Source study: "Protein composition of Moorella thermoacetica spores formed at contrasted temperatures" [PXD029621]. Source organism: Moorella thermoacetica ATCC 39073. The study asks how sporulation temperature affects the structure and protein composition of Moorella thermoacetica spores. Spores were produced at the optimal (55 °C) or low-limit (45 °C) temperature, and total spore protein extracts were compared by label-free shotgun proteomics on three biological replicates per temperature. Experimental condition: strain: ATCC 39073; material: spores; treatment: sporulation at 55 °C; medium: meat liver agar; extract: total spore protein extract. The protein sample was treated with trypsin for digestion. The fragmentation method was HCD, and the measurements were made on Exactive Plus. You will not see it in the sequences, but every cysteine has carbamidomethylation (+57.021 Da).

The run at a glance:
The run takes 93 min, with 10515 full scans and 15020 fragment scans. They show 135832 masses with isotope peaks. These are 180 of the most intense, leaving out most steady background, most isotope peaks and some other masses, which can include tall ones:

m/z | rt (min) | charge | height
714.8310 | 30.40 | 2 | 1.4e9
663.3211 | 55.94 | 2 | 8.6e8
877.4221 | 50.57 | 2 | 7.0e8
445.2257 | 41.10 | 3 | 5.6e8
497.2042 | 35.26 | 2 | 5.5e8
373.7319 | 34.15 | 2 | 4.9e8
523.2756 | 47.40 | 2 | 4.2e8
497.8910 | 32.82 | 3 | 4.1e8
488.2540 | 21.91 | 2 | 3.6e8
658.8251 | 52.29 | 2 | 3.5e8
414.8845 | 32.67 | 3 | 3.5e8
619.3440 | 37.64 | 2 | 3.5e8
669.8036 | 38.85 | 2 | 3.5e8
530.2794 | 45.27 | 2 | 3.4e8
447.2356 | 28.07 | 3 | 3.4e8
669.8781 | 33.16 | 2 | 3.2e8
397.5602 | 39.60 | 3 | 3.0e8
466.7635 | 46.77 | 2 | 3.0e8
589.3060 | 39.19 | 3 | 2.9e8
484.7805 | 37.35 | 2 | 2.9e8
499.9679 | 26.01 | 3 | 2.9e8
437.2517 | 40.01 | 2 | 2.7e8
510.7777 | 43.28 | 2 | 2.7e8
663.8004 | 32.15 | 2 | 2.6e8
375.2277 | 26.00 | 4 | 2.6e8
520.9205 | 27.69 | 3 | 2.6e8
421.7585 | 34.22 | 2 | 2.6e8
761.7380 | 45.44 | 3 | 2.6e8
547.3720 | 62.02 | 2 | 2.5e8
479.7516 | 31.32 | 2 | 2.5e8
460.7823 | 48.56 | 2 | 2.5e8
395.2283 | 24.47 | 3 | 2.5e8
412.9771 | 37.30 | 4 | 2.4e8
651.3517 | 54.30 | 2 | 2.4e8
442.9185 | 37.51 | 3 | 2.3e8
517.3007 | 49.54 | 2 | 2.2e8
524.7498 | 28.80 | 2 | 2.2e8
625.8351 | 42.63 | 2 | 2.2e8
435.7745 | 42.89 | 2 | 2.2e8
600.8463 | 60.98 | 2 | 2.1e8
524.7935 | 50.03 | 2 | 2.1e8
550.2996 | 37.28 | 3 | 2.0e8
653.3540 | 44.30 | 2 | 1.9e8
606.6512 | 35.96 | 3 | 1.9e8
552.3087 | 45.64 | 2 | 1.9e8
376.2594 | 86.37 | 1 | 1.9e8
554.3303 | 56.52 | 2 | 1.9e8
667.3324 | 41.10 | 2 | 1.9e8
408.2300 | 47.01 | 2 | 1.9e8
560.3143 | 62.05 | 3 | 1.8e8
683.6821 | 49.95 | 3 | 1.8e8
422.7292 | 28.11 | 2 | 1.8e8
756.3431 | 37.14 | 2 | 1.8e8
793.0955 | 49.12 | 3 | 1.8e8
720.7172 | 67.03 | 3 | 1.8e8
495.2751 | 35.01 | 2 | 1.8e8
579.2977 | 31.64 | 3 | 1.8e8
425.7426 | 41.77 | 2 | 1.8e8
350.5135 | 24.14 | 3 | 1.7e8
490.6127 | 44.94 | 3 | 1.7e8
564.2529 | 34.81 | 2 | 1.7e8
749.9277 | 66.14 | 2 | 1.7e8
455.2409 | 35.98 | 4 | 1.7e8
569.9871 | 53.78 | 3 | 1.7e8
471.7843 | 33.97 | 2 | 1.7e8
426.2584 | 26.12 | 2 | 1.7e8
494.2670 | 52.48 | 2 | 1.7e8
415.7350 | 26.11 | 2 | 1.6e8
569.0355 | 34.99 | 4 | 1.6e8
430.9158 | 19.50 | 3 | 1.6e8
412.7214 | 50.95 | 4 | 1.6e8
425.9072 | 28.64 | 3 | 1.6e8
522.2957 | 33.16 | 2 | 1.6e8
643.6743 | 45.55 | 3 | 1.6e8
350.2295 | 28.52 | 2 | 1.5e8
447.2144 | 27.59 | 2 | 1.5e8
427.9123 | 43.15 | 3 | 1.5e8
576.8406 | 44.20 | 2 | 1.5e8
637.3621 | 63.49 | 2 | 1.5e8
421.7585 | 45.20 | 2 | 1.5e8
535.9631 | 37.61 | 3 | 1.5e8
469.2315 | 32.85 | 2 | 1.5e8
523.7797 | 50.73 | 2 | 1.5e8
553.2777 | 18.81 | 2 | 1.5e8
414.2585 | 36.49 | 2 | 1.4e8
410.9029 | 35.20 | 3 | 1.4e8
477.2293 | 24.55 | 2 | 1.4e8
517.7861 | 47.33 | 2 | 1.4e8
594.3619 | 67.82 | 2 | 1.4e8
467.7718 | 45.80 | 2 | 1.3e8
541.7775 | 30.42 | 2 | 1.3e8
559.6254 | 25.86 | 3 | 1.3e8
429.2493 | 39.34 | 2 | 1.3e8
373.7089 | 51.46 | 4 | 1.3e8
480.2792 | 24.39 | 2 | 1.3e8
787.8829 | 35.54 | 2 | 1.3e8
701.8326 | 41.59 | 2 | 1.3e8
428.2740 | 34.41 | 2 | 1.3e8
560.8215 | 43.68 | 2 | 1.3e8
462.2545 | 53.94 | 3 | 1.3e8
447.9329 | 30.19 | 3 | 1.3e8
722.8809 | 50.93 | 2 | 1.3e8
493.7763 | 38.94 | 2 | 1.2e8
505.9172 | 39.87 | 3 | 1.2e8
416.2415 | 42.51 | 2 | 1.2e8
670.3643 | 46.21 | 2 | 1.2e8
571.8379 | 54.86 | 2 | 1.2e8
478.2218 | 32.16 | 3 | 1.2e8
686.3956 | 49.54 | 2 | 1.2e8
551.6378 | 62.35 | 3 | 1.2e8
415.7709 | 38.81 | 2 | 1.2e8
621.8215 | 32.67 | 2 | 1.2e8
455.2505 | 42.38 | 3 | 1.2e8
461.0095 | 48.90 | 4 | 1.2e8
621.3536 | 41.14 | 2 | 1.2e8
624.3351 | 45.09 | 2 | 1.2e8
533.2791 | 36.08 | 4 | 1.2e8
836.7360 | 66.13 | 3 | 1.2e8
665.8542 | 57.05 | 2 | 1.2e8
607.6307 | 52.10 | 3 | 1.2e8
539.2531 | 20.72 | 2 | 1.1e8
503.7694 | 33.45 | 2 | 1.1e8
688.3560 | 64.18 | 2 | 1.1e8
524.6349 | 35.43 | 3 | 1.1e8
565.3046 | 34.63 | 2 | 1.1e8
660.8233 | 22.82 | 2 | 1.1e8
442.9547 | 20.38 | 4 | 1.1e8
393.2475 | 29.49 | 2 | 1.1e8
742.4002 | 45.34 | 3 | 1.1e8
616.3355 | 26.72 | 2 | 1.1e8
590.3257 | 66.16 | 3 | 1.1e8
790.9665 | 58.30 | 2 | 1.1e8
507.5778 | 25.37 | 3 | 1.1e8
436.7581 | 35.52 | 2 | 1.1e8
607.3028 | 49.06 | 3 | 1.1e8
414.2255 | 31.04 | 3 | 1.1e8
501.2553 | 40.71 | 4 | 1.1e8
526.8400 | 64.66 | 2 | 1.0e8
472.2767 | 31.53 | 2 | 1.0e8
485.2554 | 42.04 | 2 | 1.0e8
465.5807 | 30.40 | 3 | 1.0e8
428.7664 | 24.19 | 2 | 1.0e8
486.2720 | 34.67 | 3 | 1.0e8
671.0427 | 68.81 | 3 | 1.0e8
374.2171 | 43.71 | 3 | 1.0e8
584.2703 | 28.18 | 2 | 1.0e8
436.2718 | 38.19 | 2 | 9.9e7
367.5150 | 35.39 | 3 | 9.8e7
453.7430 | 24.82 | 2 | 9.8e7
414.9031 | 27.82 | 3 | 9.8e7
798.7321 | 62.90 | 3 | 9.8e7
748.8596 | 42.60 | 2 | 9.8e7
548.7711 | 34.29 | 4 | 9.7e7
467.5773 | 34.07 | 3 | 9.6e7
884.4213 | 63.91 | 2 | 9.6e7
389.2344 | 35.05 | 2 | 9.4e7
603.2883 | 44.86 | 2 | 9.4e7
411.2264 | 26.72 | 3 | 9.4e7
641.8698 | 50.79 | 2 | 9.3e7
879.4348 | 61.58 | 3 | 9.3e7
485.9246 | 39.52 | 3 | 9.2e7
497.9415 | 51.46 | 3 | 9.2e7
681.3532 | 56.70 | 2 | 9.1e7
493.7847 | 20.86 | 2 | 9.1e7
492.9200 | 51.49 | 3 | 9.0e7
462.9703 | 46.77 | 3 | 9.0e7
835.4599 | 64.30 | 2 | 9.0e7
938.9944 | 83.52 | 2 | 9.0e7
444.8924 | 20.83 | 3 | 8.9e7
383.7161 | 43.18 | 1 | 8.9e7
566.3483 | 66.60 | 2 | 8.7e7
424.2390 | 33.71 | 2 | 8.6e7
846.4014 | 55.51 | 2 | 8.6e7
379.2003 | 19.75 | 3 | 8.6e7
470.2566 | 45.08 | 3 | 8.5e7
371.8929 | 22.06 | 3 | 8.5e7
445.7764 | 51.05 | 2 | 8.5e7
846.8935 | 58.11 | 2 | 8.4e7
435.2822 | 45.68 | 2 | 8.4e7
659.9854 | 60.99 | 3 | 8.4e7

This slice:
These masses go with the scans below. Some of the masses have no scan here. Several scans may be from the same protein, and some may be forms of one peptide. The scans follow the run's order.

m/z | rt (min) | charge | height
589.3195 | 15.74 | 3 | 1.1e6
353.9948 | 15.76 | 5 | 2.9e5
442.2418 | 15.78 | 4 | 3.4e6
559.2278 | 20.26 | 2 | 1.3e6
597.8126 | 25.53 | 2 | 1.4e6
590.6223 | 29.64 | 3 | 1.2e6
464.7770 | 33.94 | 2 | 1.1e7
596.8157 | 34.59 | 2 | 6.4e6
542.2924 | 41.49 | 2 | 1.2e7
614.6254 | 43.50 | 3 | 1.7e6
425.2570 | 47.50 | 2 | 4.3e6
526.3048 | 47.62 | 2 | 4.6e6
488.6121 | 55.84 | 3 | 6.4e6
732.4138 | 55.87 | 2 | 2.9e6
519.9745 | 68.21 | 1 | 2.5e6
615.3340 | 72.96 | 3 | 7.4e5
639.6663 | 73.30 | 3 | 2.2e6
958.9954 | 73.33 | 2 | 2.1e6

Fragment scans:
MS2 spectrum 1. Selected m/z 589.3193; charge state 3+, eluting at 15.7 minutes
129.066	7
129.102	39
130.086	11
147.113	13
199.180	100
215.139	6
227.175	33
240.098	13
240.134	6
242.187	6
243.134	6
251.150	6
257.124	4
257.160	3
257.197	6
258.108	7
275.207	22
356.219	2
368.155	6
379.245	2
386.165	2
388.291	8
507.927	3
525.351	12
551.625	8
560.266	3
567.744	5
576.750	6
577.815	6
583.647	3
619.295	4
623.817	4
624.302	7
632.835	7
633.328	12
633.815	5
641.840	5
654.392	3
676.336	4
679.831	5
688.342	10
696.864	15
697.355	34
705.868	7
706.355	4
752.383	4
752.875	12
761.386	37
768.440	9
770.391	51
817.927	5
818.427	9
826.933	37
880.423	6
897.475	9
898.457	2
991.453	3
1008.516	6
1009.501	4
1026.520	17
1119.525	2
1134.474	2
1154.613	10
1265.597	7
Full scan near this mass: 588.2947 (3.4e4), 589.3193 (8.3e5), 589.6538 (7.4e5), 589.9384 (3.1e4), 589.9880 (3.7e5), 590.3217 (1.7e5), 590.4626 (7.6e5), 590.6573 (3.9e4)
Candidate: LLEQQKEENEHLKK
P(correct): 99%
Source protein: Uncharacterized protein (Moth_0318, Q2RLN7)
Annotated peaks:
129.066	7	unassigned
129.102	39	y1-H2O+
130.086	11	y1-NH3+
147.113	13	y1+
199.180	100	a2+
215.139	6	internal-LE-CO
227.175	33	b2+
240.098	13	internal-EQ-H2O
240.134	6	unassigned
242.187	6	internal-LK
243.134	6	internal-LE
251.150	6	internal-HL
257.124	4	internal-QQ
257.160	3	internal-QK
257.197	6	y2-H2O+
258.108	7	internal-EQ
275.207	22	y2+
356.219	2	b3+
368.155	6	internal-EQQ-H2O
379.245	2	internal-HLK
386.165	2	internal-EQQ
388.291	8	y3+
507.927	3	unassigned
525.351	12	y4+
551.625	8	y13+++
560.266	3	unassigned
567.744	5	unassigned
576.750	6	unassigned
577.815	6	y9++
583.647	3	parent-NH3+++
619.295	4	unassigned
623.817	4	unassigned
624.302	7	unassigned
632.835	7	y10-H2O++
633.328	12	y10-NH3++
633.815	5	unassigned
641.840	5	y10++
654.392	3	y5+
676.336	4	unassigned
679.831	5	unassigned
688.342	10	unassigned
696.864	15	y11-H2O++
697.355	34	y11-NH3++
705.868	7	y11++
706.355	4	unassigned
752.383	4	unassigned
752.875	12	unassigned
761.386	37	y12-H2O++
768.440	9	y6+
770.391	51	y12++
817.927	5	y13-H2O++
818.427	9	y13-NH3++
826.933	37	y13++
880.423	6	unassigned
897.475	9	y7+
898.457	2	unassigned
991.453	3	unassigned
1008.516	6	y8-H2O+
1009.501	4	y8-NH3+
1026.520	17	y8+
1119.525	2	unassigned
1134.474	2	unassigned
1154.613	10	y9+
1265.597	7	unassigned

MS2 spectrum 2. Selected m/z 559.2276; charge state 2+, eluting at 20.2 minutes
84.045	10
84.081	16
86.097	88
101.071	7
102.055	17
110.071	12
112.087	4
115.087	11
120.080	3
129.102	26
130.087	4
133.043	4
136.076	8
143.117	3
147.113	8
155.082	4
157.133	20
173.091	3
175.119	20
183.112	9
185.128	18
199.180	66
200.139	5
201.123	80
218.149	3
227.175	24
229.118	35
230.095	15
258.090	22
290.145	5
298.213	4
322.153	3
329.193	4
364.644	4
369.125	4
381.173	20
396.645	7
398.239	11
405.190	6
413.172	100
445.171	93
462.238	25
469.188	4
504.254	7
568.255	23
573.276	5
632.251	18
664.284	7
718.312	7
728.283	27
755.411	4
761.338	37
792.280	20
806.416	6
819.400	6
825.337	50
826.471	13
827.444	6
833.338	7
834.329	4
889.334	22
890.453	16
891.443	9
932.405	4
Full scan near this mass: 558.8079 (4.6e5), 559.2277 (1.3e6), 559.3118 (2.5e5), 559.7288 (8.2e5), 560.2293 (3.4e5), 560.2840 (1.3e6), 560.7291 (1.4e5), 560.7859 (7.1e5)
Candidate: VEPCYM(+15.99)M(+15.99)R
P(correct): 99%
Source protein: Cobalamin (Vitamin B12) biosynthesis CbiX protein (Moth_1096, Q2RJH9)
Annotated peaks:
84.045	10	immonium E-H2O
84.081	16	unassigned
86.097	88	unassigned
101.071	7	unassigned
102.055	17	immonium E
110.071	12	unassigned
112.087	4	immonium R-NH3
115.087	11	unassigned
120.080	3	unassigned
129.102	26	unassigned
130.087	4	unassigned
133.043	4	immonium C(cam)
136.076	8	immonium Y
143.117	3	unassigned
147.113	8	unassigned
155.082	4	unassigned
157.133	20	unassigned
173.091	3	unassigned
175.119	20	y1+
183.112	9	unassigned
185.128	18	unassigned
199.180	66	unassigned
200.139	5	unassigned
201.123	80	a2+
218.149	3	unassigned
227.175	24	unassigned
229.118	35	b2+
230.095	15	unassigned
258.090	22	unassigned
290.145	5	unassigned
298.213	4	unassigned
322.153	3	y2+
329.193	4	unassigned
364.644	4	y5-CH4SO++
369.125	4	unassigned
381.173	20	unassigned
396.645	7	y5++
398.239	11	unassigned
405.190	6	y3-CH4SO+
413.172	100	y6-CH4SO++
445.171	93	y6++
462.238	25	unassigned
469.188	4	y3+
504.254	7	unassigned
568.255	23	y4-CH4SO+
573.276	5	unassigned
632.251	18	y4+
664.284	7	unassigned
718.312	7	unassigned
728.283	27	y5-CH4SO+
755.411	4	unassigned
761.338	37	unassigned
792.280	20	y5+
806.416	6	unassigned
819.400	6	unassigned
825.337	50	y6-CH4SO+
826.471	13	unassigned
827.444	6	unassigned
833.338	7	unassigned
834.329	4	unassigned
889.334	22	y6+
890.453	16	unassigned
891.443	9	unassigned
932.405	4	unassigned

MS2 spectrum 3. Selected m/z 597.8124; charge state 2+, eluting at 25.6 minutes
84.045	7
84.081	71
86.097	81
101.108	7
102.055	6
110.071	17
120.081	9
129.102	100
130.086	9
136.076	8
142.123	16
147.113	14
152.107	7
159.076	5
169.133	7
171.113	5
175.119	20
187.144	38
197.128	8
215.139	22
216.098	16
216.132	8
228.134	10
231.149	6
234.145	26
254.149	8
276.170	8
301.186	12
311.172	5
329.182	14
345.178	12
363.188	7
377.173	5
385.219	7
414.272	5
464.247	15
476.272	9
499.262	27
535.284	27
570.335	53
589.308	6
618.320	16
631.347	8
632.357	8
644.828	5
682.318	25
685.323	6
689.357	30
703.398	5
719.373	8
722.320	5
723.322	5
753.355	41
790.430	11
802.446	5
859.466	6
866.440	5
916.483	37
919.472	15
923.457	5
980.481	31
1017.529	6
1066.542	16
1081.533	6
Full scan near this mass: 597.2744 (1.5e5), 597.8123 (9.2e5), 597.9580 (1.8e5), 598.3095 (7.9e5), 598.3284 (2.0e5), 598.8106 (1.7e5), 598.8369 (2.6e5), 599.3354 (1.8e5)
Candidate: LTGGLAM(+15.99)ASTTR
P(correct): 99%
Source protein: Phosphate-specific transport system accessory protein PhoU (Moth_0115, Q2RM85)
Annotated peaks:
84.045	7	unassigned
84.081	71	unassigned
86.097	81	immonium L/I
101.108	7	unassigned
102.055	6	unassigned
110.071	17	unassigned
120.081	9	unassigned
129.102	100	unassigned
130.086	9	unassigned
136.076	8	unassigned
142.123	16	unassigned
147.113	14	unassigned
152.107	7	unassigned
159.076	5	unassigned
169.133	7	unassigned
171.113	5	unassigned
175.119	20	y1+
187.144	38	a2+
197.128	8	b2-H2O+
215.139	22	b2+
216.098	16	internal-TGG
216.132	8	unassigned
228.134	10	internal-GGL
231.149	6	unassigned
234.145	26	unassigned
254.149	8	b3-H2O+
276.170	8	y2+
301.186	12	a4+
311.172	5	b4-H2O+
329.182	14	b4+
345.178	12	unassigned
363.188	7	unassigned
377.173	5	unassigned
385.219	7	unassigned
414.272	5	unassigned
464.247	15	y4+
476.272	9	unassigned
499.262	27	unassigned
535.284	27	y5+
570.335	53	unassigned
589.308	6	unassigned
618.320	16	y6-CH4SO+
631.347	8	unassigned
632.357	8	unassigned
644.828	5	unassigned
682.318	25	y6+
685.323	6	unassigned
689.357	30	y7-CH4SO+
703.398	5	unassigned
719.373	8	unassigned
722.320	5	unassigned
723.322	5	unassigned
753.355	41	y7+
790.430	11	unassigned
802.446	5	y8-CH4SO+
859.466	6	y9-CH4SO+
866.440	5	y8+
916.483	37	y10-CH4SO+
919.472	15	unassigned
923.457	5	y9+
980.481	31	y10+
1017.529	6	y11-CH4SO+
1066.542	16	unassigned
1081.533	6	y11+

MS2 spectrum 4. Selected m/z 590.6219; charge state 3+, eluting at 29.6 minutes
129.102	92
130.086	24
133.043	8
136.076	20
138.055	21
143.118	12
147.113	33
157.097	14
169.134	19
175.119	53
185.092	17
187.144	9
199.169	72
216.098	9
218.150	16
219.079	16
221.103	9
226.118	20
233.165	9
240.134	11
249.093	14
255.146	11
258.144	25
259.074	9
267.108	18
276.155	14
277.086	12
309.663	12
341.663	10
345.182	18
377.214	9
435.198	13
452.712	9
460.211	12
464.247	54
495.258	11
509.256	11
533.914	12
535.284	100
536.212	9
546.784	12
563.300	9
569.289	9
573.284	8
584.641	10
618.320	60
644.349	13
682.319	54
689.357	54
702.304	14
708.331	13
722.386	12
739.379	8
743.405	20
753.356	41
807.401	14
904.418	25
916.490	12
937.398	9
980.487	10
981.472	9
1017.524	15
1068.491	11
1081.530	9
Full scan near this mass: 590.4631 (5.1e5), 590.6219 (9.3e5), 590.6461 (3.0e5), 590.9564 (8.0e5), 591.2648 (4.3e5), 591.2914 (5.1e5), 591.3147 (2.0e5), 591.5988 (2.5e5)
Relative to scan 3, this peptide measures about 575.23 Da heavier. Shared peaks include scan 3's y1+, y4+, y5+, y6+, y7+, y10+ and y11+. Shifted by that mass: that scan's b4+ to 904.418 (b9+ here).
Candidate: M(+15.99)EGNKLTGGLAM(+15.99)ASTTR
P(correct): 99%
Source protein: Phosphate-specific transport system accessory protein PhoU (Moth_0115, Q2RM85)
Annotated peaks:
129.102	92	unassigned
130.086	24	unassigned
133.043	8	unassigned
136.076	20	unassigned
138.055	21	unassigned
143.118	12	unassigned
147.113	33	unassigned
157.097	14	unassigned
169.134	19	unassigned
175.119	53	y1+
185.092	17	unassigned
187.144	9	unassigned
199.169	72	unassigned
216.098	9	internal-TGG
218.150	16	unassigned
219.079	16	unassigned
221.103	9	unassigned
226.118	20	unassigned
233.165	9	unassigned
240.134	11	unassigned
249.093	14	a2+
255.146	11	unassigned
258.144	25	unassigned
259.074	9	b2-H2O+
267.108	18	unassigned
276.155	14	unassigned
277.086	12	b2+
309.663	12	y6-CH4SO++
341.663	10	y6++
345.182	18	unassigned
377.214	9	y3+
435.198	13	unassigned
452.712	9	b9++
460.211	12	unassigned
464.247	54	y4+
495.258	11	unassigned
509.256	11	b10++
533.914	12	unassigned
535.284	100	y5+
536.212	9	unassigned
546.784	12	unassigned
563.300	9	unassigned
569.289	9	parent-CH4SO+++
573.284	8	unassigned
584.641	10	unassigned
618.320	60	y6-CH4SO+
644.349	13	unassigned
682.319	54	y6+
689.357	54	y7-CH4SO+
702.304	14	unassigned
708.331	13	unassigned
722.386	12	unassigned
739.379	8	unassigned
743.405	20	unassigned
753.356	41	y7+
807.401	14	unassigned
904.418	25	b9+
916.490	12	y10-CH4SO+
937.398	9	unassigned
980.487	10	y10+
981.472	9	unassigned
1017.524	15	unassigned
1068.491	11	unassigned
1081.530	9	y11+

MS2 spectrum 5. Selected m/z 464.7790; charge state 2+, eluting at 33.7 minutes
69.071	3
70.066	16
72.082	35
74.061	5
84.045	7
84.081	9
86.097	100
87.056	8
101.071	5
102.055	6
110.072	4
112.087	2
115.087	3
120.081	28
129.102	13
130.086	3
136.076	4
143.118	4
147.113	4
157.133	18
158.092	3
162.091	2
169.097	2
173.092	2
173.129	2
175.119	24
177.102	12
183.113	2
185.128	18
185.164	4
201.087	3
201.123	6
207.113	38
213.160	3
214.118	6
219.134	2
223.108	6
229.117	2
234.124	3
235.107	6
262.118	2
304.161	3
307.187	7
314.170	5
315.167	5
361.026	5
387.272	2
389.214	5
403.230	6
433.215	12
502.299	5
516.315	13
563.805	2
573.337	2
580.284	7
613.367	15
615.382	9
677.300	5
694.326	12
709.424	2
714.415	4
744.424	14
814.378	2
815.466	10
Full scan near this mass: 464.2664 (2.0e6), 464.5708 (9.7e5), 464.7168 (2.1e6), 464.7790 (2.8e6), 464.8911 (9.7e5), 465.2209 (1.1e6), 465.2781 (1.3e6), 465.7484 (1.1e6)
Candidate: IAEVIVER
P(correct): 99%
Source protein: Cobalamin (Vitamin B12) biosynthesis CbiX protein (Moth_1096, Q2RJH9)
Annotated peaks:
69.071	3	unassigned
70.066	16	unassigned
72.082	35	immonium V
74.061	5	unassigned
84.045	7	immonium E-H2O
84.081	9	unassigned
86.097	100	immonium L/I
87.056	8	unassigned
101.071	5	unassigned
102.055	6	immonium E
110.072	4	unassigned
112.087	2	immonium R-NH3
115.087	3	unassigned
120.081	28	unassigned
129.102	13	unassigned
130.086	3	unassigned
136.076	4	unassigned
143.118	4	unassigned
147.113	4	unassigned
157.133	18	a2+
158.092	3	y1-NH3+
162.091	2	unassigned
169.097	2	unassigned
173.092	2	internal-AE-CO
173.129	2	unassigned
175.119	24	y1+
177.102	12	unassigned
183.113	2	unassigned
185.128	18	b2+
185.164	4	internal-VI-CO
201.087	3	internal-AE
201.123	6	internal-EV-CO
207.113	38	unassigned
213.160	3	internal-VI
214.118	6	unassigned
219.134	2	unassigned
223.108	6	unassigned
229.117	2	internal-EV
234.124	3	unassigned
235.107	6	unassigned
262.118	2	unassigned
304.161	3	y2+
307.187	7	unassigned
314.170	5	b3+
315.167	5	unassigned
361.026	5	unassigned
387.272	2	unassigned
389.214	5	unassigned
403.230	6	y3+
433.215	12	unassigned
502.299	5	unassigned
516.315	13	y4+
563.805	2	unassigned
573.337	2	unassigned
580.284	7	unassigned
613.367	15	unassigned
615.382	9	y5+
677.300	5	unassigned
694.326	12	unassigned
709.424	2	unassigned
714.415	4	unassigned
744.424	14	y6+
814.378	2	unassigned
815.466	10	y7+

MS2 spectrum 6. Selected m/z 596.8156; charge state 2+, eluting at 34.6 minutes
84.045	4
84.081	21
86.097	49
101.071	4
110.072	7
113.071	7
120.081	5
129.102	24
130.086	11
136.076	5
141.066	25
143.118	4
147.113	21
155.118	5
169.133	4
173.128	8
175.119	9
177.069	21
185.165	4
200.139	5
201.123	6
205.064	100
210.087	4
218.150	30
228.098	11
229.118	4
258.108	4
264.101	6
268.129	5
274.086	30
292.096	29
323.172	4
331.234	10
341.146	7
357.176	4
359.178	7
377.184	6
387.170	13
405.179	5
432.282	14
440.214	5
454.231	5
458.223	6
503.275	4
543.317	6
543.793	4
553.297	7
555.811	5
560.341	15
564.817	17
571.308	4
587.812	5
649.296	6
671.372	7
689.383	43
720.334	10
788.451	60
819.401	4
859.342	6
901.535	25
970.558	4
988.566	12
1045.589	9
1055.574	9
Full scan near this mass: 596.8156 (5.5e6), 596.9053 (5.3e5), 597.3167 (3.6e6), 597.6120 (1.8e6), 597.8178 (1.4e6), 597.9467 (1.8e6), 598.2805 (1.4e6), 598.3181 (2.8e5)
Candidate: M(+15.99)GSIVEQTIAK
P(correct): 99%
Source protein: Phosphate-specific transport system accessory protein PhoU (Moth_0115, Q2RM85)
Annotated peaks:
84.045	4	immonium E-H2O
84.081	21	immonium K-NH3
86.097	49	immonium L/I
101.071	4	immonium Q
110.072	7	unassigned
113.071	7	unassigned
120.081	5	unassigned
129.102	24	y1-H2O+
130.086	11	y1-NH3+
136.076	5	unassigned
141.066	25	b2-CH4SO+
143.118	4	unassigned
147.113	21	y1+
155.118	5	unassigned
169.133	4	unassigned
173.128	8	unassigned
175.119	9	unassigned
177.069	21	a2+
185.165	4	unassigned
200.139	5	y2-H2O+
201.123	6	y2-NH3+
205.064	100	b2+
210.087	4	unassigned
218.150	30	y2+
228.098	11	b3-CH4SO+
229.118	4	internal-VE
258.108	4	internal-EQ
264.101	6	a3+
268.129	5	unassigned
274.086	30	b3-H2O+
292.096	29	b3+
323.172	4	unassigned
331.234	10	y3+
341.146	7	unassigned
357.176	4	internal-VEQ
359.178	7	unassigned
377.184	6	a4+
387.170	13	b4-H2O+
405.179	5	b4+
432.282	14	y4+
440.214	5	unassigned
454.231	5	unassigned
458.223	6	internal-VEQT
503.275	4	unassigned
543.317	6	y5-NH3+
543.793	4	unassigned
553.297	7	unassigned
555.811	5	unassigned
560.341	15	y5+
564.817	17	parent-CH4SO++
571.308	4	unassigned
587.812	5	parent-H2O++
649.296	6	unassigned
671.372	7	y6-H2O+
689.383	43	y6+
720.334	10	unassigned
788.451	60	y7+
819.401	4	unassigned
859.342	6	unassigned
901.535	25	y8+
970.558	4	y9-H2O+
988.566	12	y9+
1045.589	9	y10+
1055.574	9	unassigned
Likely also present: M(+15.99)AHALM(+15.99)DGLVAGGCEVK [z=3] - y6+ 649.296, y7+ 720.334, y8+ 819.401, b8+ 859.342

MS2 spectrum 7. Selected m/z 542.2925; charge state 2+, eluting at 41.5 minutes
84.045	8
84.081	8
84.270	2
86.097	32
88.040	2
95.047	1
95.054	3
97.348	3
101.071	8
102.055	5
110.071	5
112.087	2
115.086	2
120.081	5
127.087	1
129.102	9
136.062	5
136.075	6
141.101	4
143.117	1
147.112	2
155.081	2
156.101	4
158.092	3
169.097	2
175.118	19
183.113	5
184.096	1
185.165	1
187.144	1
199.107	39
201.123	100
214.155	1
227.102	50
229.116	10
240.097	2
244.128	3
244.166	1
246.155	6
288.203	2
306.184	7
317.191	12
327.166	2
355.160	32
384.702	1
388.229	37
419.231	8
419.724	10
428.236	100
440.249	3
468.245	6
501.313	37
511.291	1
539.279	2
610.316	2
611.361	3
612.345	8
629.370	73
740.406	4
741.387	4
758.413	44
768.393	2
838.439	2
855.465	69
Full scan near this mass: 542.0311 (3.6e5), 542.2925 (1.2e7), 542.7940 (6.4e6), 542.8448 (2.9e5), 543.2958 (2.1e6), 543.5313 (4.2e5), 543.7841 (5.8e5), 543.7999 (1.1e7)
Candidate: DIPEQLAAAR
P(correct): 99%
Source protein: Cobalamin (Vitamin B12) biosynthesis CbiX protein (Moth_1096, Q2RJH9)
Annotated peaks:
84.045	8	immonium E-H2O
84.081	8	unassigned
84.270	2	unassigned
86.097	32	immonium L/I
88.040	2	a1+
95.047	1	unassigned
95.054	3	unassigned
97.348	3	unassigned
101.071	8	immonium Q
102.055	5	immonium E
110.071	5	unassigned
112.087	2	immonium R-NH3
115.086	2	unassigned
120.081	5	unassigned
127.087	1	unassigned
129.102	9	unassigned
136.062	5	unassigned
136.075	6	unassigned
141.101	4	unassigned
143.117	1	unassigned
147.112	2	unassigned
155.081	2	unassigned
156.101	4	unassigned
158.092	3	y1-NH3+
169.097	2	unassigned
175.118	19	y1+
183.113	5	unassigned
184.096	1	unassigned
185.165	1	unassigned
187.144	1	unassigned
199.107	39	internal-PE-CO
201.123	100	a2+
214.155	1	unassigned
227.102	50	internal-PE
229.116	10	b2+
240.097	2	unassigned
244.128	3	unassigned
244.166	1	unassigned
246.155	6	y2+
288.203	2	unassigned
306.184	7	unassigned
317.191	12	y3+
327.166	2	unassigned
355.160	32	internal-PEQ
384.702	1	unassigned
388.229	37	y4+
419.231	8	y8-H2O++
419.724	10	y8-NH3++
428.236	100	y8++
440.249	3	unassigned
468.245	6	internal-IPEQ
501.313	37	y5+
511.291	1	unassigned
539.279	2	internal-PEQLA
610.316	2	internal-PEQLAA
611.361	3	unassigned
612.345	8	y6-NH3+
629.370	73	y6+
740.406	4	y7-H2O+
741.387	4	y7-NH3+
758.413	44	y7+
768.393	2	unassigned
838.439	2	unassigned
855.465	69	y8+

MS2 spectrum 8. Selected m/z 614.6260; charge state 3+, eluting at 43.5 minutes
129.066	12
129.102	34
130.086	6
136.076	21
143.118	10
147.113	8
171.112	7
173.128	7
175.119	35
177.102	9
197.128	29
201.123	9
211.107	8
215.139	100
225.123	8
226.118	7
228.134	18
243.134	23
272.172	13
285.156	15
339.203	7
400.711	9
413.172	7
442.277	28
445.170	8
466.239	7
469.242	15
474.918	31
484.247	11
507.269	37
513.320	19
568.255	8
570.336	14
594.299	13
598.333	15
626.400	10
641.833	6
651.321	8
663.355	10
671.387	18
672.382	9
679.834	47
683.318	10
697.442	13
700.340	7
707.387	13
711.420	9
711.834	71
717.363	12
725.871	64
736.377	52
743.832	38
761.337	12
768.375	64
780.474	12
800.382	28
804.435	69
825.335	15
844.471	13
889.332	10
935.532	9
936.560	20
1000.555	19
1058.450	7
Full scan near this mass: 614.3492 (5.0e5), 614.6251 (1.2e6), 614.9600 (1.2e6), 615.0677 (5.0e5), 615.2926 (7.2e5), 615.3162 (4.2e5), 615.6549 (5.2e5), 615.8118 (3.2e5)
Compared with scan 2, the neutral mass is about 724.42 Da heavier. Shared peaks include that scan's y1+, y6+ and y6++.
Candidate: EILGGVRVEPCYM(+15.99)M(+15.99)R
P(correct): 90%
Source protein: Cobalamin (Vitamin B12) biosynthesis CbiX protein (Moth_1096, Q2RJH9)
Annotated peaks:
129.066	12	unassigned
129.102	34	unassigned
130.086	6	unassigned
136.076	21	immonium Y
143.118	10	unassigned
147.113	8	unassigned
171.112	7	unassigned
173.128	7	unassigned
175.119	35	y1+
177.102	9	unassigned
197.128	29	unassigned
201.123	9	unassigned
211.107	8	unassigned
215.139	100	a2+
225.123	8	b2-H2O+
226.118	7	unassigned
228.134	18	unassigned
243.134	23	b2+
272.172	13	unassigned
285.156	15	unassigned
339.203	7	unassigned
400.711	9	unassigned
413.172	7	y6-CH4SO++
442.277	28	unassigned
445.170	8	y6++
466.239	7	unassigned
469.242	15	unassigned
474.918	31	unassigned
484.247	11	unassigned
507.269	37	unassigned
513.320	19	unassigned
568.255	8	y4-CH4SO+
570.336	14	unassigned
594.299	13	unassigned
598.333	15	unassigned
626.400	10	unassigned
641.833	6	unassigned
651.321	8	unassigned
663.355	10	unassigned
671.387	18	unassigned
672.382	9	unassigned
679.834	47	unassigned
683.318	10	unassigned
697.442	13	unassigned
700.340	7	unassigned
707.387	13	unassigned
711.420	9	unassigned
711.834	71	y12-CH4SO++
717.363	12	unassigned
725.871	64	unassigned
736.377	52	unassigned
743.832	38	y12++
761.337	12	unassigned
768.375	64	y13-CH4SO++
780.474	12	unassigned
800.382	28	y13++
804.435	69	unassigned
825.335	15	y6-CH4SO+
844.471	13	unassigned
889.332	10	y6+
935.532	9	b9-H2O+
936.560	20	unassigned
1000.555	19	unassigned
1058.450	7	unassigned
Likely also present: VQGVM(+15.99)AIAPLGR [z=2] - b2+ 228.134, b3+ 285.156, y4+ 442.277, y6+ 626.400, y8+ 844.471, y10+ 1000.555

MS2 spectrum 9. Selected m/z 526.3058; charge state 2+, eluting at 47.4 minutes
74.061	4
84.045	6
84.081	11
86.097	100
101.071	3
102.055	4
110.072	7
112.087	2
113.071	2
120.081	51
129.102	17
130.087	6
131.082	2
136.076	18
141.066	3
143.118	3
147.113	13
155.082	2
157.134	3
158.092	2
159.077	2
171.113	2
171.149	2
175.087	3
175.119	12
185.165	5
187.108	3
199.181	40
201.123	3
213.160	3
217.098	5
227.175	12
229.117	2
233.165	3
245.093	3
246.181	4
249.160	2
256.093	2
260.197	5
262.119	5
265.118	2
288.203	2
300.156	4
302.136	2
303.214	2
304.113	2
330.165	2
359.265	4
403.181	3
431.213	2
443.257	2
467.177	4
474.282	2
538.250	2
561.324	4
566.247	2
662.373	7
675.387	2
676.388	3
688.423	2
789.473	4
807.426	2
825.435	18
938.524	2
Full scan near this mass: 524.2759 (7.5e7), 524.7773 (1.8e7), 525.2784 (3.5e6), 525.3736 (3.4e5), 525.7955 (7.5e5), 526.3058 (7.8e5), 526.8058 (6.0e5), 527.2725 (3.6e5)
Candidate: LLYTSDVLK
P(correct): 99%
Source protein: Uncharacterized protein (Moth_0318, Q2RLN7)
Annotated peaks:
74.061	4	immonium T
84.045	6	unassigned
84.081	11	immonium K-NH3
86.097	100	immonium L/I
101.071	3	unassigned
102.055	4	unassigned
110.072	7	unassigned
112.087	2	unassigned
113.071	2	unassigned
120.081	51	unassigned
129.102	17	y1-H2O+
130.087	6	y1-NH3+
131.082	2	unassigned
136.076	18	immonium Y
141.066	3	unassigned
143.118	3	unassigned
147.113	13	y1+
155.082	2	unassigned
157.134	3	unassigned
158.092	2	unassigned
159.077	2	unassigned
171.113	2	unassigned
171.149	2	unassigned
175.087	3	unassigned
175.119	12	unassigned
185.165	5	internal-VL-CO
187.108	3	unassigned
199.181	40	a2+
201.123	3	unassigned
213.160	3	internal-VL
217.098	5	unassigned
227.175	12	b2+
229.117	2	unassigned
233.165	3	unassigned
245.093	3	unassigned
246.181	4	unassigned
249.160	2	unassigned
256.093	2	unassigned
260.197	5	y2+
262.119	5	unassigned
265.118	2	internal-YT
288.203	2	unassigned
300.156	4	unassigned
302.136	2	internal-SDV
303.214	2	unassigned
304.113	2	internal-TSD
330.165	2	unassigned
359.265	4	y3+
403.181	3	internal-TSDV
431.213	2	unassigned
443.257	2	unassigned
467.177	4	internal-YTSD
474.282	2	unassigned
538.250	2	unassigned
561.324	4	y5+
566.247	2	unassigned
662.373	7	y6+
675.387	2	unassigned
676.388	3	unassigned
688.423	2	unassigned
789.473	4	unassigned
807.426	2	y7-H2O+
825.435	18	y7+
938.524	2	y8+

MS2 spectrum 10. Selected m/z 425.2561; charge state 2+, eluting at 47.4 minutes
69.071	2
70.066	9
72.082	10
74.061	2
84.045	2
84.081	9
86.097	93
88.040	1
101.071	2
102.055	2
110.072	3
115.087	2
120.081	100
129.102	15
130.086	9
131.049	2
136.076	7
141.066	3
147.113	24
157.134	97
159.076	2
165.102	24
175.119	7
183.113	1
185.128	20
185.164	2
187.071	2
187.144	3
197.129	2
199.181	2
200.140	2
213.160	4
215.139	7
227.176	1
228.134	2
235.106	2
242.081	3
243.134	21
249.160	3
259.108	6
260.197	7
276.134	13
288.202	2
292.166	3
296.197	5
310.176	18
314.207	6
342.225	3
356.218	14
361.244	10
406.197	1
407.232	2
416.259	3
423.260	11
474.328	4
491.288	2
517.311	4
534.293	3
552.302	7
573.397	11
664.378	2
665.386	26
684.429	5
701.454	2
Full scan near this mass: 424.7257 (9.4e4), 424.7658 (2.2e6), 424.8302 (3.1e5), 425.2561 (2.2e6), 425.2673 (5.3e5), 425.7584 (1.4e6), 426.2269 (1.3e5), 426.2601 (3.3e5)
Candidate: AILELYK
P(correct): 99%
Source protein: Uncharacterized protein (Moth_0318, Q2RLN7)
Annotated peaks:
69.071	2	unassigned
70.066	9	unassigned
72.082	10	unassigned
74.061	2	unassigned
84.045	2	immonium E-H2O
84.081	9	immonium K-NH3
86.097	93	immonium L/I
88.040	1	unassigned
101.071	2	unassigned
102.055	2	immonium E
110.072	3	unassigned
115.087	2	unassigned
120.081	100	unassigned
129.102	15	y1-H2O+
130.086	9	y1-NH3+
131.049	2	unassigned
136.076	7	immonium Y
141.066	3	unassigned
147.113	24	y1+
157.134	97	a2+
159.076	2	unassigned
165.102	24	unassigned
175.119	7	unassigned
183.113	1	unassigned
185.128	20	b2+
185.164	2	unassigned
187.071	2	unassigned
187.144	3	unassigned
197.129	2	unassigned
199.181	2	internal-IL-CO
200.140	2	unassigned
213.160	4	unassigned
215.139	7	internal-LE-CO
227.176	1	internal-IL
228.134	2	unassigned
235.106	2	unassigned
242.081	3	unassigned
243.134	21	internal-LE
249.160	3	unassigned
259.108	6	unassigned
260.197	7	unassigned
276.134	13	unassigned
288.202	2	unassigned
292.166	3	y2-H2O+
296.197	5	unassigned
310.176	18	y2+
314.207	6	unassigned
342.225	3	unassigned
356.218	14	internal-ILE
361.244	10	unassigned
406.197	1	internal-ELY
407.232	2	unassigned
416.259	3	unassigned
423.260	11	y3+
474.328	4	unassigned
491.288	2	unassigned
517.311	4	unassigned
534.293	3	y4-H2O+
552.302	7	y4+
573.397	11	unassigned
664.378	2	unassigned
665.386	26	y5+
684.429	5	unassigned
701.454	2	unassigned
Likely also present: FQVITIK [z=2] - y2+ 260.197, b2+ 276.134, y3+ 361.244, y4+ 474.328, y5+ 573.397, y6+ 701.454

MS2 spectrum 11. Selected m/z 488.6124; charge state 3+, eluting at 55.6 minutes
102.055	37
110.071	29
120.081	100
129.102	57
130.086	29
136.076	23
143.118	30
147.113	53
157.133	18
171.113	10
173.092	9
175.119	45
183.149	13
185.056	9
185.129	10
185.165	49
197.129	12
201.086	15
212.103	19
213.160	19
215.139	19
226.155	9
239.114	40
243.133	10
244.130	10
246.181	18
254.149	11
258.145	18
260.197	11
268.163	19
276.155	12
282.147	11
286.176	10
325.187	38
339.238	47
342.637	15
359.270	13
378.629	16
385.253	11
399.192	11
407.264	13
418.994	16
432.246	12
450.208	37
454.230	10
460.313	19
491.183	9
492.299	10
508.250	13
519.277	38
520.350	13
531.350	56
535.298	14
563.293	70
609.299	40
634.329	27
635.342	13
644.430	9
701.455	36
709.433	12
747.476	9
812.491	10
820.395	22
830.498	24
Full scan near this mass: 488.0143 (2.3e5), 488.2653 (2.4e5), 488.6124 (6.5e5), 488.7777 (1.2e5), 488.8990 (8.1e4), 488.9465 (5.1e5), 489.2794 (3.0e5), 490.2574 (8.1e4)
Candidate: THPNLAEGIATLVK
P(correct): 99%
Source protein: Cobalamin (Vitamin B12) biosynthesis CbiX protein (Moth_1096, Q2RJH9)
Annotated peaks:
102.055	37	immonium E
110.071	29	immonium H
120.081	100	unassigned
129.102	57	y1-H2O+
130.086	29	y1-NH3+
136.076	23	unassigned
143.118	30	unassigned
147.113	53	y1+
157.133	18	unassigned
171.113	10	unassigned
173.092	9	unassigned
175.119	45	unassigned
183.149	13	unassigned
185.056	9	unassigned
185.129	10	unassigned
185.165	49	unassigned
197.129	12	unassigned
201.086	15	unassigned
212.103	19	unassigned
213.160	19	unassigned
215.139	19	unassigned
226.155	9	unassigned
239.114	40	b2+
243.133	10	unassigned
244.130	10	unassigned
246.181	18	y2+
254.149	11	unassigned
258.145	18	unassigned
260.197	11	unassigned
268.163	19	internal-IAT-H2O
276.155	12	unassigned
282.147	11	b5++
286.176	10	internal-IAT
325.187	38	internal-PNL
339.238	47	unassigned
342.637	15	unassigned
359.270	13	unassigned
378.629	16	unassigned
385.253	11	unassigned
399.192	11	unassigned
407.264	13	unassigned
418.994	16	unassigned
432.246	12	unassigned
450.208	37	b4+
454.230	10	unassigned
460.313	19	y4+
491.183	9	unassigned
492.299	10	unassigned
508.250	13	unassigned
519.277	38	unassigned
520.350	13	unassigned
531.350	56	y5+
535.298	14	a5+
563.293	70	b5+
609.299	40	unassigned
634.329	27	b6+
635.342	13	unassigned
644.430	9	y6+
701.455	36	y7+
709.433	12	unassigned
747.476	9	unassigned
812.491	10	y8-H2O+
820.395	22	b8+
830.498	24	y8+

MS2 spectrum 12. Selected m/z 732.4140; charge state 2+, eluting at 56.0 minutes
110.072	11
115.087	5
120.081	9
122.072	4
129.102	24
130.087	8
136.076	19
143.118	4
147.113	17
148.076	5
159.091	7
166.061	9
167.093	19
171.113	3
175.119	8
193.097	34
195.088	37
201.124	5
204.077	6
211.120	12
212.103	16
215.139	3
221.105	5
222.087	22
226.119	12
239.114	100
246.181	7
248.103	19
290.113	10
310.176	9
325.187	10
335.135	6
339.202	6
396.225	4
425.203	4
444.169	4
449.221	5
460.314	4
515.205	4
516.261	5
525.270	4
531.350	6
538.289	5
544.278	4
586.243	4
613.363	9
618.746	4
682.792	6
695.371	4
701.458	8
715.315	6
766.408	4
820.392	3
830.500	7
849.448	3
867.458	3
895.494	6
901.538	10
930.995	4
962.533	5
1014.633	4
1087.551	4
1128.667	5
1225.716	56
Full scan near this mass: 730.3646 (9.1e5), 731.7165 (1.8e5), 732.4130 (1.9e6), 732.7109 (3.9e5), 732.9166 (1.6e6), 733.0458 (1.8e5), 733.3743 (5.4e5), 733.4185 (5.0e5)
The same neutral mass as scan 11, at another charge and at about the same time. Shared peaks include that scan's b2+, b8+, y1+, y2+, y4+, y5+, y7+ and y8+.
Candidate: THPNLAEGIATLVK
P(correct): 99%
Source protein: Cobalamin (Vitamin B12) biosynthesis CbiX protein (Moth_1096, Q2RJH9)
Annotated peaks:
110.072	11	immonium H
115.087	5	unassigned
120.081	9	unassigned
122.072	4	unassigned
129.102	24	y1-H2O+
130.087	8	y1-NH3+
136.076	19	unassigned
143.118	4	internal-GI-CO
147.113	17	y1+
148.076	5	unassigned
159.091	7	unassigned
166.061	9	unassigned
167.093	19	unassigned
171.113	3	internal-GI
175.119	8	unassigned
193.097	34	unassigned
195.088	37	unassigned
201.124	5	unassigned
204.077	6	unassigned
211.120	12	a2+
212.103	16	internal-PN
215.139	3	internal-TL
221.105	5	b2-H2O+
222.087	22	unassigned
226.119	12	unassigned
239.114	100	b2+
246.181	7	y2+
248.103	19	unassigned
290.113	10	unassigned
310.176	9	unassigned
325.187	10	internal-PNL
335.135	6	unassigned
339.202	6	unassigned
396.225	4	internal-PNLA
425.203	4	unassigned
444.169	4	unassigned
449.221	5	unassigned
460.314	4	y4+
515.205	4	unassigned
516.261	5	unassigned
525.270	4	internal-PNLAE
531.350	6	y5+
538.289	5	unassigned
544.278	4	b11-H2O++
586.243	4	unassigned
613.363	9	y12++
618.746	4	unassigned
682.792	6	unassigned
695.371	4	unassigned
701.458	8	y7+
715.315	6	unassigned
766.408	4	unassigned
820.392	3	b8+
830.500	7	y8+
849.448	3	unassigned
867.458	3	unassigned
895.494	6	unassigned
901.538	10	y9+
930.995	4	unassigned
962.533	5	unassigned
1014.633	4	y10+
1087.551	4	b11-H2O+
1128.667	5	y11+
1225.716	56	y12+

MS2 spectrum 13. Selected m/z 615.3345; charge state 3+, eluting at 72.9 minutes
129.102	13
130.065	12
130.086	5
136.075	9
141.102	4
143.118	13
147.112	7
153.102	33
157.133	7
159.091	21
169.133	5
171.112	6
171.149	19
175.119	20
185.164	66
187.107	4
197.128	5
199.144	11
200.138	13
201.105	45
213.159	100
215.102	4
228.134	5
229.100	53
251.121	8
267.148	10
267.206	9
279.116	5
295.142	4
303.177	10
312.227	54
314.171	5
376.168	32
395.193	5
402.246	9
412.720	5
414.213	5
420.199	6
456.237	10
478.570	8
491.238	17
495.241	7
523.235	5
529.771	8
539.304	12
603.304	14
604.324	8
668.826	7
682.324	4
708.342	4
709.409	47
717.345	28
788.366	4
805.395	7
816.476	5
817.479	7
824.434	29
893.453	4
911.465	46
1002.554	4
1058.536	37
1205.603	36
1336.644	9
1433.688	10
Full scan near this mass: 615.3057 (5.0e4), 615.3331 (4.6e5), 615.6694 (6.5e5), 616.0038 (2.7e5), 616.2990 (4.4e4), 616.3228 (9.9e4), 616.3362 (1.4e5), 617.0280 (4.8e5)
Candidate: IVVVPMFFSN(+0.98)GLHVQR
P(correct): 99%
Source protein: Cobalamin (Vitamin B12) biosynthesis CbiX protein (Moth_1096, Q2RJH9)
Annotated peaks:
129.102	13	unassigned
130.065	12	unassigned
130.086	5	unassigned
136.075	9	unassigned
141.102	4	unassigned
143.118	13	internal-GL-CO
147.112	7	unassigned
153.102	33	unassigned
157.133	7	unassigned
159.091	21	unassigned
169.133	5	internal-VP-CO
171.112	6	internal-GL
171.149	19	internal-VV-CO
175.119	20	y1+
185.164	66	a2+
187.107	4	unassigned
197.128	5	internal-VP
199.144	11	internal-VV
200.138	13	internal-VQ-CO
201.105	45	internal-PM-CO
213.159	100	b2+
215.102	4	unassigned
228.134	5	internal-VQ
229.100	53	internal-PM
251.121	8	internal-MF-CO
267.148	10	internal-FF-CO
267.206	9	unassigned
279.116	5	internal-MF
295.142	4	internal-FF
303.177	10	y2+
312.227	54	b3+
314.171	5	unassigned
376.168	32	internal-PMF
395.193	5	unassigned
402.246	9	y3+
412.720	5	y7++
414.213	5	unassigned
420.199	6	unassigned
456.237	10	y8++
478.570	8	unassigned
491.238	17	unassigned
495.241	7	unassigned
523.235	5	internal-PMFF
529.771	8	y9++
539.304	12	y4+
603.304	14	y10++
604.324	8	unassigned
668.826	7	y11++
682.324	4	unassigned
708.342	4	y12-H2O++
709.409	47	y6+
717.345	28	y12++
788.366	4	unassigned
805.395	7	unassigned
816.476	5	unassigned
817.479	7	unassigned
824.434	29	y7+
893.453	4	y8-H2O+
911.465	46	y8+
1002.554	4	b9-H2O+
1058.536	37	y9+
1205.603	36	y10+
1336.644	9	y11+
1433.688	10	y12+

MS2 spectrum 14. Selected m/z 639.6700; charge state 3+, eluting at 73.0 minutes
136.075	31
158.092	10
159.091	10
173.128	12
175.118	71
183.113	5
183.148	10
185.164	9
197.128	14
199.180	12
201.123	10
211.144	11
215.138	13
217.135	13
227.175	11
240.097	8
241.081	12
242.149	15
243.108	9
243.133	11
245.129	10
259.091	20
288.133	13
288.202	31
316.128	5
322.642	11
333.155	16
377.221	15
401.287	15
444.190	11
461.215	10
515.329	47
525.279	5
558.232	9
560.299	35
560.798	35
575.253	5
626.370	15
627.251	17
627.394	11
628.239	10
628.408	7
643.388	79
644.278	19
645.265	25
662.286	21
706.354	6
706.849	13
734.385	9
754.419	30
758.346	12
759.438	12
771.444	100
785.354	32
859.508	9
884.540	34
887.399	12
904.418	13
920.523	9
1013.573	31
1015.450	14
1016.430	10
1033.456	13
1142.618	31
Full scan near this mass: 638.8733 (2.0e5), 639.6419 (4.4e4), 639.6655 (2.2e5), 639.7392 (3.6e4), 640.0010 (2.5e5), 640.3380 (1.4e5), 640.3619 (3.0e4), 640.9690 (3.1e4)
Candidate: QGFQNSLEELQQNILR
P(correct): 90%
Source protein: Phosphate-specific transport system accessory protein PhoU (Moth_0115, Q2RM85)
Annotated peaks:
136.075	31	unassigned
158.092	10	a2+
159.091	10	unassigned
173.128	12	internal-SL-CO
175.118	71	y1+
183.113	5	internal-SL-H2O
183.148	10	unassigned
185.164	9	unassigned
197.128	14	unassigned
199.180	12	internal-IL-CO
201.123	10	internal-SL
211.144	11	unassigned
215.138	13	internal-LE-CO
217.135	13	unassigned
227.175	11	internal-IL
240.097	8	unassigned
241.081	12	internal-EE-H2O
242.149	15	internal-LQ
243.108	9	internal-QN
243.133	11	internal-LE
245.129	10	unassigned
259.091	20	internal-EE
288.133	13	unassigned
288.202	31	y2+
316.128	5	b3-NH3+
322.642	11	unassigned
333.155	16	b3+
377.221	15	unassigned
401.287	15	y3+
444.190	11	b4-NH3+
461.215	10	b4+
515.329	47	y4+
525.279	5	unassigned
558.232	9	b5-NH3+
560.299	35	unassigned
560.798	35	unassigned
575.253	5	b5+
626.370	15	y5-NH3+
627.251	17	unassigned
627.394	11	unassigned
628.239	10	unassigned
628.408	7	unassigned
643.388	79	y5+
644.278	19	b6-H2O+
645.265	25	b6-NH3+
662.286	21	b6+
706.354	6	unassigned
706.849	13	unassigned
734.385	9	unassigned
754.419	30	y6-NH3+
758.346	12	b7-NH3+
759.438	12	unassigned
771.444	100	y6+
785.354	32	unassigned
859.508	9	unassigned
884.540	34	y7+
887.399	12	b8-NH3+
904.418	13	b8+
920.523	9	unassigned
1013.573	31	y8+
1015.450	14	b9-H2O+
1016.430	10	b9-NH3+
1033.456	13	b9+
1142.618	31	y9+

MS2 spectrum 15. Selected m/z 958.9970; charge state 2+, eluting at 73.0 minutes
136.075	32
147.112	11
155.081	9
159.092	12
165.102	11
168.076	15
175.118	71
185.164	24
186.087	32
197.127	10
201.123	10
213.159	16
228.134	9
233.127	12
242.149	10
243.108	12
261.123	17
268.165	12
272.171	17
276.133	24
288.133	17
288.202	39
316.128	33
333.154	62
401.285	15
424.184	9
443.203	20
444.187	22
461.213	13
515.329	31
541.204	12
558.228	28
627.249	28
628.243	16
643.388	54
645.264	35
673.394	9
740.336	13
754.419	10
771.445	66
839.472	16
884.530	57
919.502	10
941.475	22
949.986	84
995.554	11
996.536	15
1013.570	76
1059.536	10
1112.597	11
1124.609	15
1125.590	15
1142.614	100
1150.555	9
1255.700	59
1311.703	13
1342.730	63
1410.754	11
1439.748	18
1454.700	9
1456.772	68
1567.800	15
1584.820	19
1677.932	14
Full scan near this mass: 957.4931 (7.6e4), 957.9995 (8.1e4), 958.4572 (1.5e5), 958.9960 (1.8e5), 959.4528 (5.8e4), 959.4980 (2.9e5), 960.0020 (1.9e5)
Same neutral mass as scan 14, in a different charge state and at about the same time. The peaks in common include that scan's y2+, y3+, y4+, y5+, y6+, y7+, y8+ and y9+.
Candidate: QGFQNSLEELQQNILR
P(correct): 99%
Source protein: Phosphate-specific transport system accessory protein PhoU (Moth_0115, Q2RM85)
Annotated peaks:
136.075	32	unassigned
147.112	11	unassigned
155.081	9	unassigned
159.092	12	unassigned
165.102	11	unassigned
168.076	15	b2-H2O+
175.118	71	y1+
185.164	24	unassigned
186.087	32	b2+
197.127	10	unassigned
201.123	10	internal-SL
213.159	16	unassigned
228.134	9	internal-NI
233.127	12	unassigned
242.149	10	internal-LQ
243.108	12	internal-QN
261.123	17	unassigned
268.165	12	unassigned
272.171	17	unassigned
276.133	24	internal-FQ
288.133	17	unassigned
288.202	39	y2+
316.128	33	b3-NH3+
333.154	62	b3+
401.285	15	y3+
424.184	9	unassigned
443.203	20	b4-H2O+
444.187	22	b4-NH3+
461.213	13	b4+
515.329	31	y4+
541.204	12	unassigned
558.228	28	b5-NH3+
627.249	28	unassigned
628.243	16	unassigned
643.388	54	y5+
645.264	35	b6-NH3+
673.394	9	unassigned
740.336	13	unassigned
754.419	10	y6-NH3+
771.445	66	y6+
839.472	16	unassigned
884.530	57	y7+
919.502	10	unassigned
941.475	22	unassigned
949.986	84	parent-H2O++
995.554	11	y8-H2O+
996.536	15	unassigned
1013.570	76	y8+
1059.536	10	unassigned
1112.597	11	unassigned
1124.609	15	y9-H2O+
1125.590	15	y9-NH3+
1142.614	100	y9+
1150.555	9	unassigned
1255.700	59	y10+
1311.703	13	unassigned
1342.730	63	y11+
1410.754	11	unassigned
1439.748	18	y12-NH3+
1454.700	9	unassigned
1456.772	68	y12+
1567.800	15	y13-NH3+
1584.820	19	y13+
1677.932	14	unassigned

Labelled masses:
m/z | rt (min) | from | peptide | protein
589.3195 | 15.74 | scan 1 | LLEQQKEENEHLKK | Uncharacterized protein (Q2RLN7)
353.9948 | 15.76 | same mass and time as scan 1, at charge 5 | LLEQQKEENEHLKK | Uncharacterized protein (Q2RLN7)
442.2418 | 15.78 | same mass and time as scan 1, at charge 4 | LLEQQKEENEHLKK | Uncharacterized protein (Q2RLN7)
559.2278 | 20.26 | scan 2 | VEPCYM(+15.99)M(+15.99)R | Cobalamin (Vitamin B12) biosynthesis CbiX protein (Q2RJH9)
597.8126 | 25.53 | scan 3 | LTGGLAM(+15.99)ASTTR | Phosphate-specific transport system accessory protein PhoU (Q2RM85)
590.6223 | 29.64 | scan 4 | M(+15.99)EGNKLTGGLAM(+15.99)ASTTR | Phosphate-specific transport system accessory protein PhoU (Q2RM85)
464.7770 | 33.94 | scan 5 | IAEVIVER | Cobalamin (Vitamin B12) biosynthesis CbiX protein (Q2RJH9)
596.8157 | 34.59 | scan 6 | M(+15.99)GSIVEQTIAK | Phosphate-specific transport system accessory protein PhoU (Q2RM85)
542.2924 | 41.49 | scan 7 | DIPEQLAAAR | Cobalamin (Vitamin B12) biosynthesis CbiX protein (Q2RJH9)
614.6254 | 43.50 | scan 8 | EILGGVRVEPCYM(+15.99)M(+15.99)R | Cobalamin (Vitamin B12) biosynthesis CbiX protein (Q2RJH9)
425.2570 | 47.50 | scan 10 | AILELYK | Uncharacterized protein (Q2RLN7)
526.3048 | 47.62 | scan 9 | LLYTSDVLK | Uncharacterized protein (Q2RLN7)
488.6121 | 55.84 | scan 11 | THPNLAEGIATLVK | Cobalamin (Vitamin B12) biosynthesis CbiX protein (Q2RJH9)
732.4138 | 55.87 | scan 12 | THPNLAEGIATLVK | Cobalamin (Vitamin B12) biosynthesis CbiX protein (Q2RJH9)
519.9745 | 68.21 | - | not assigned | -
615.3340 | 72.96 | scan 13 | IVVVPMFFSN(+0.98)GLHVQR | Cobalamin (Vitamin B12) biosynthesis CbiX protein (Q2RJH9)
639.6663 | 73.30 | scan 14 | QGFQNSLEELQQNILR | Phosphate-specific transport system accessory protein PhoU (Q2RM85)
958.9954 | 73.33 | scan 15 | QGFQNSLEELQQNILR | Phosphate-specific transport system accessory protein PhoU (Q2RM85)

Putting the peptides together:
- Scans 1, 9 and 10: 3 peptides of Uncharacterized protein (Moth_0318, Q2RLN7). These scans cover residues 81-94, 111-117 and 120-128 of its 165 residues.
- Scans 2, 5, 7, 8, 11, 12 and 13: 6 peptides of Cobalamin (Vitamin B12) biosynthesis CbiX protein (Moth_1096, Q2RJH9). These scans cover residues 30-58, 64-89 and 109-116 of its 127 residues.
- Scans 3, 4, 6, 14 and 15: 4 peptides of Phosphate-specific transport system accessory protein PhoU (Moth_0115, Q2RM85). These scans cover residues 1-44 of its 234 residues.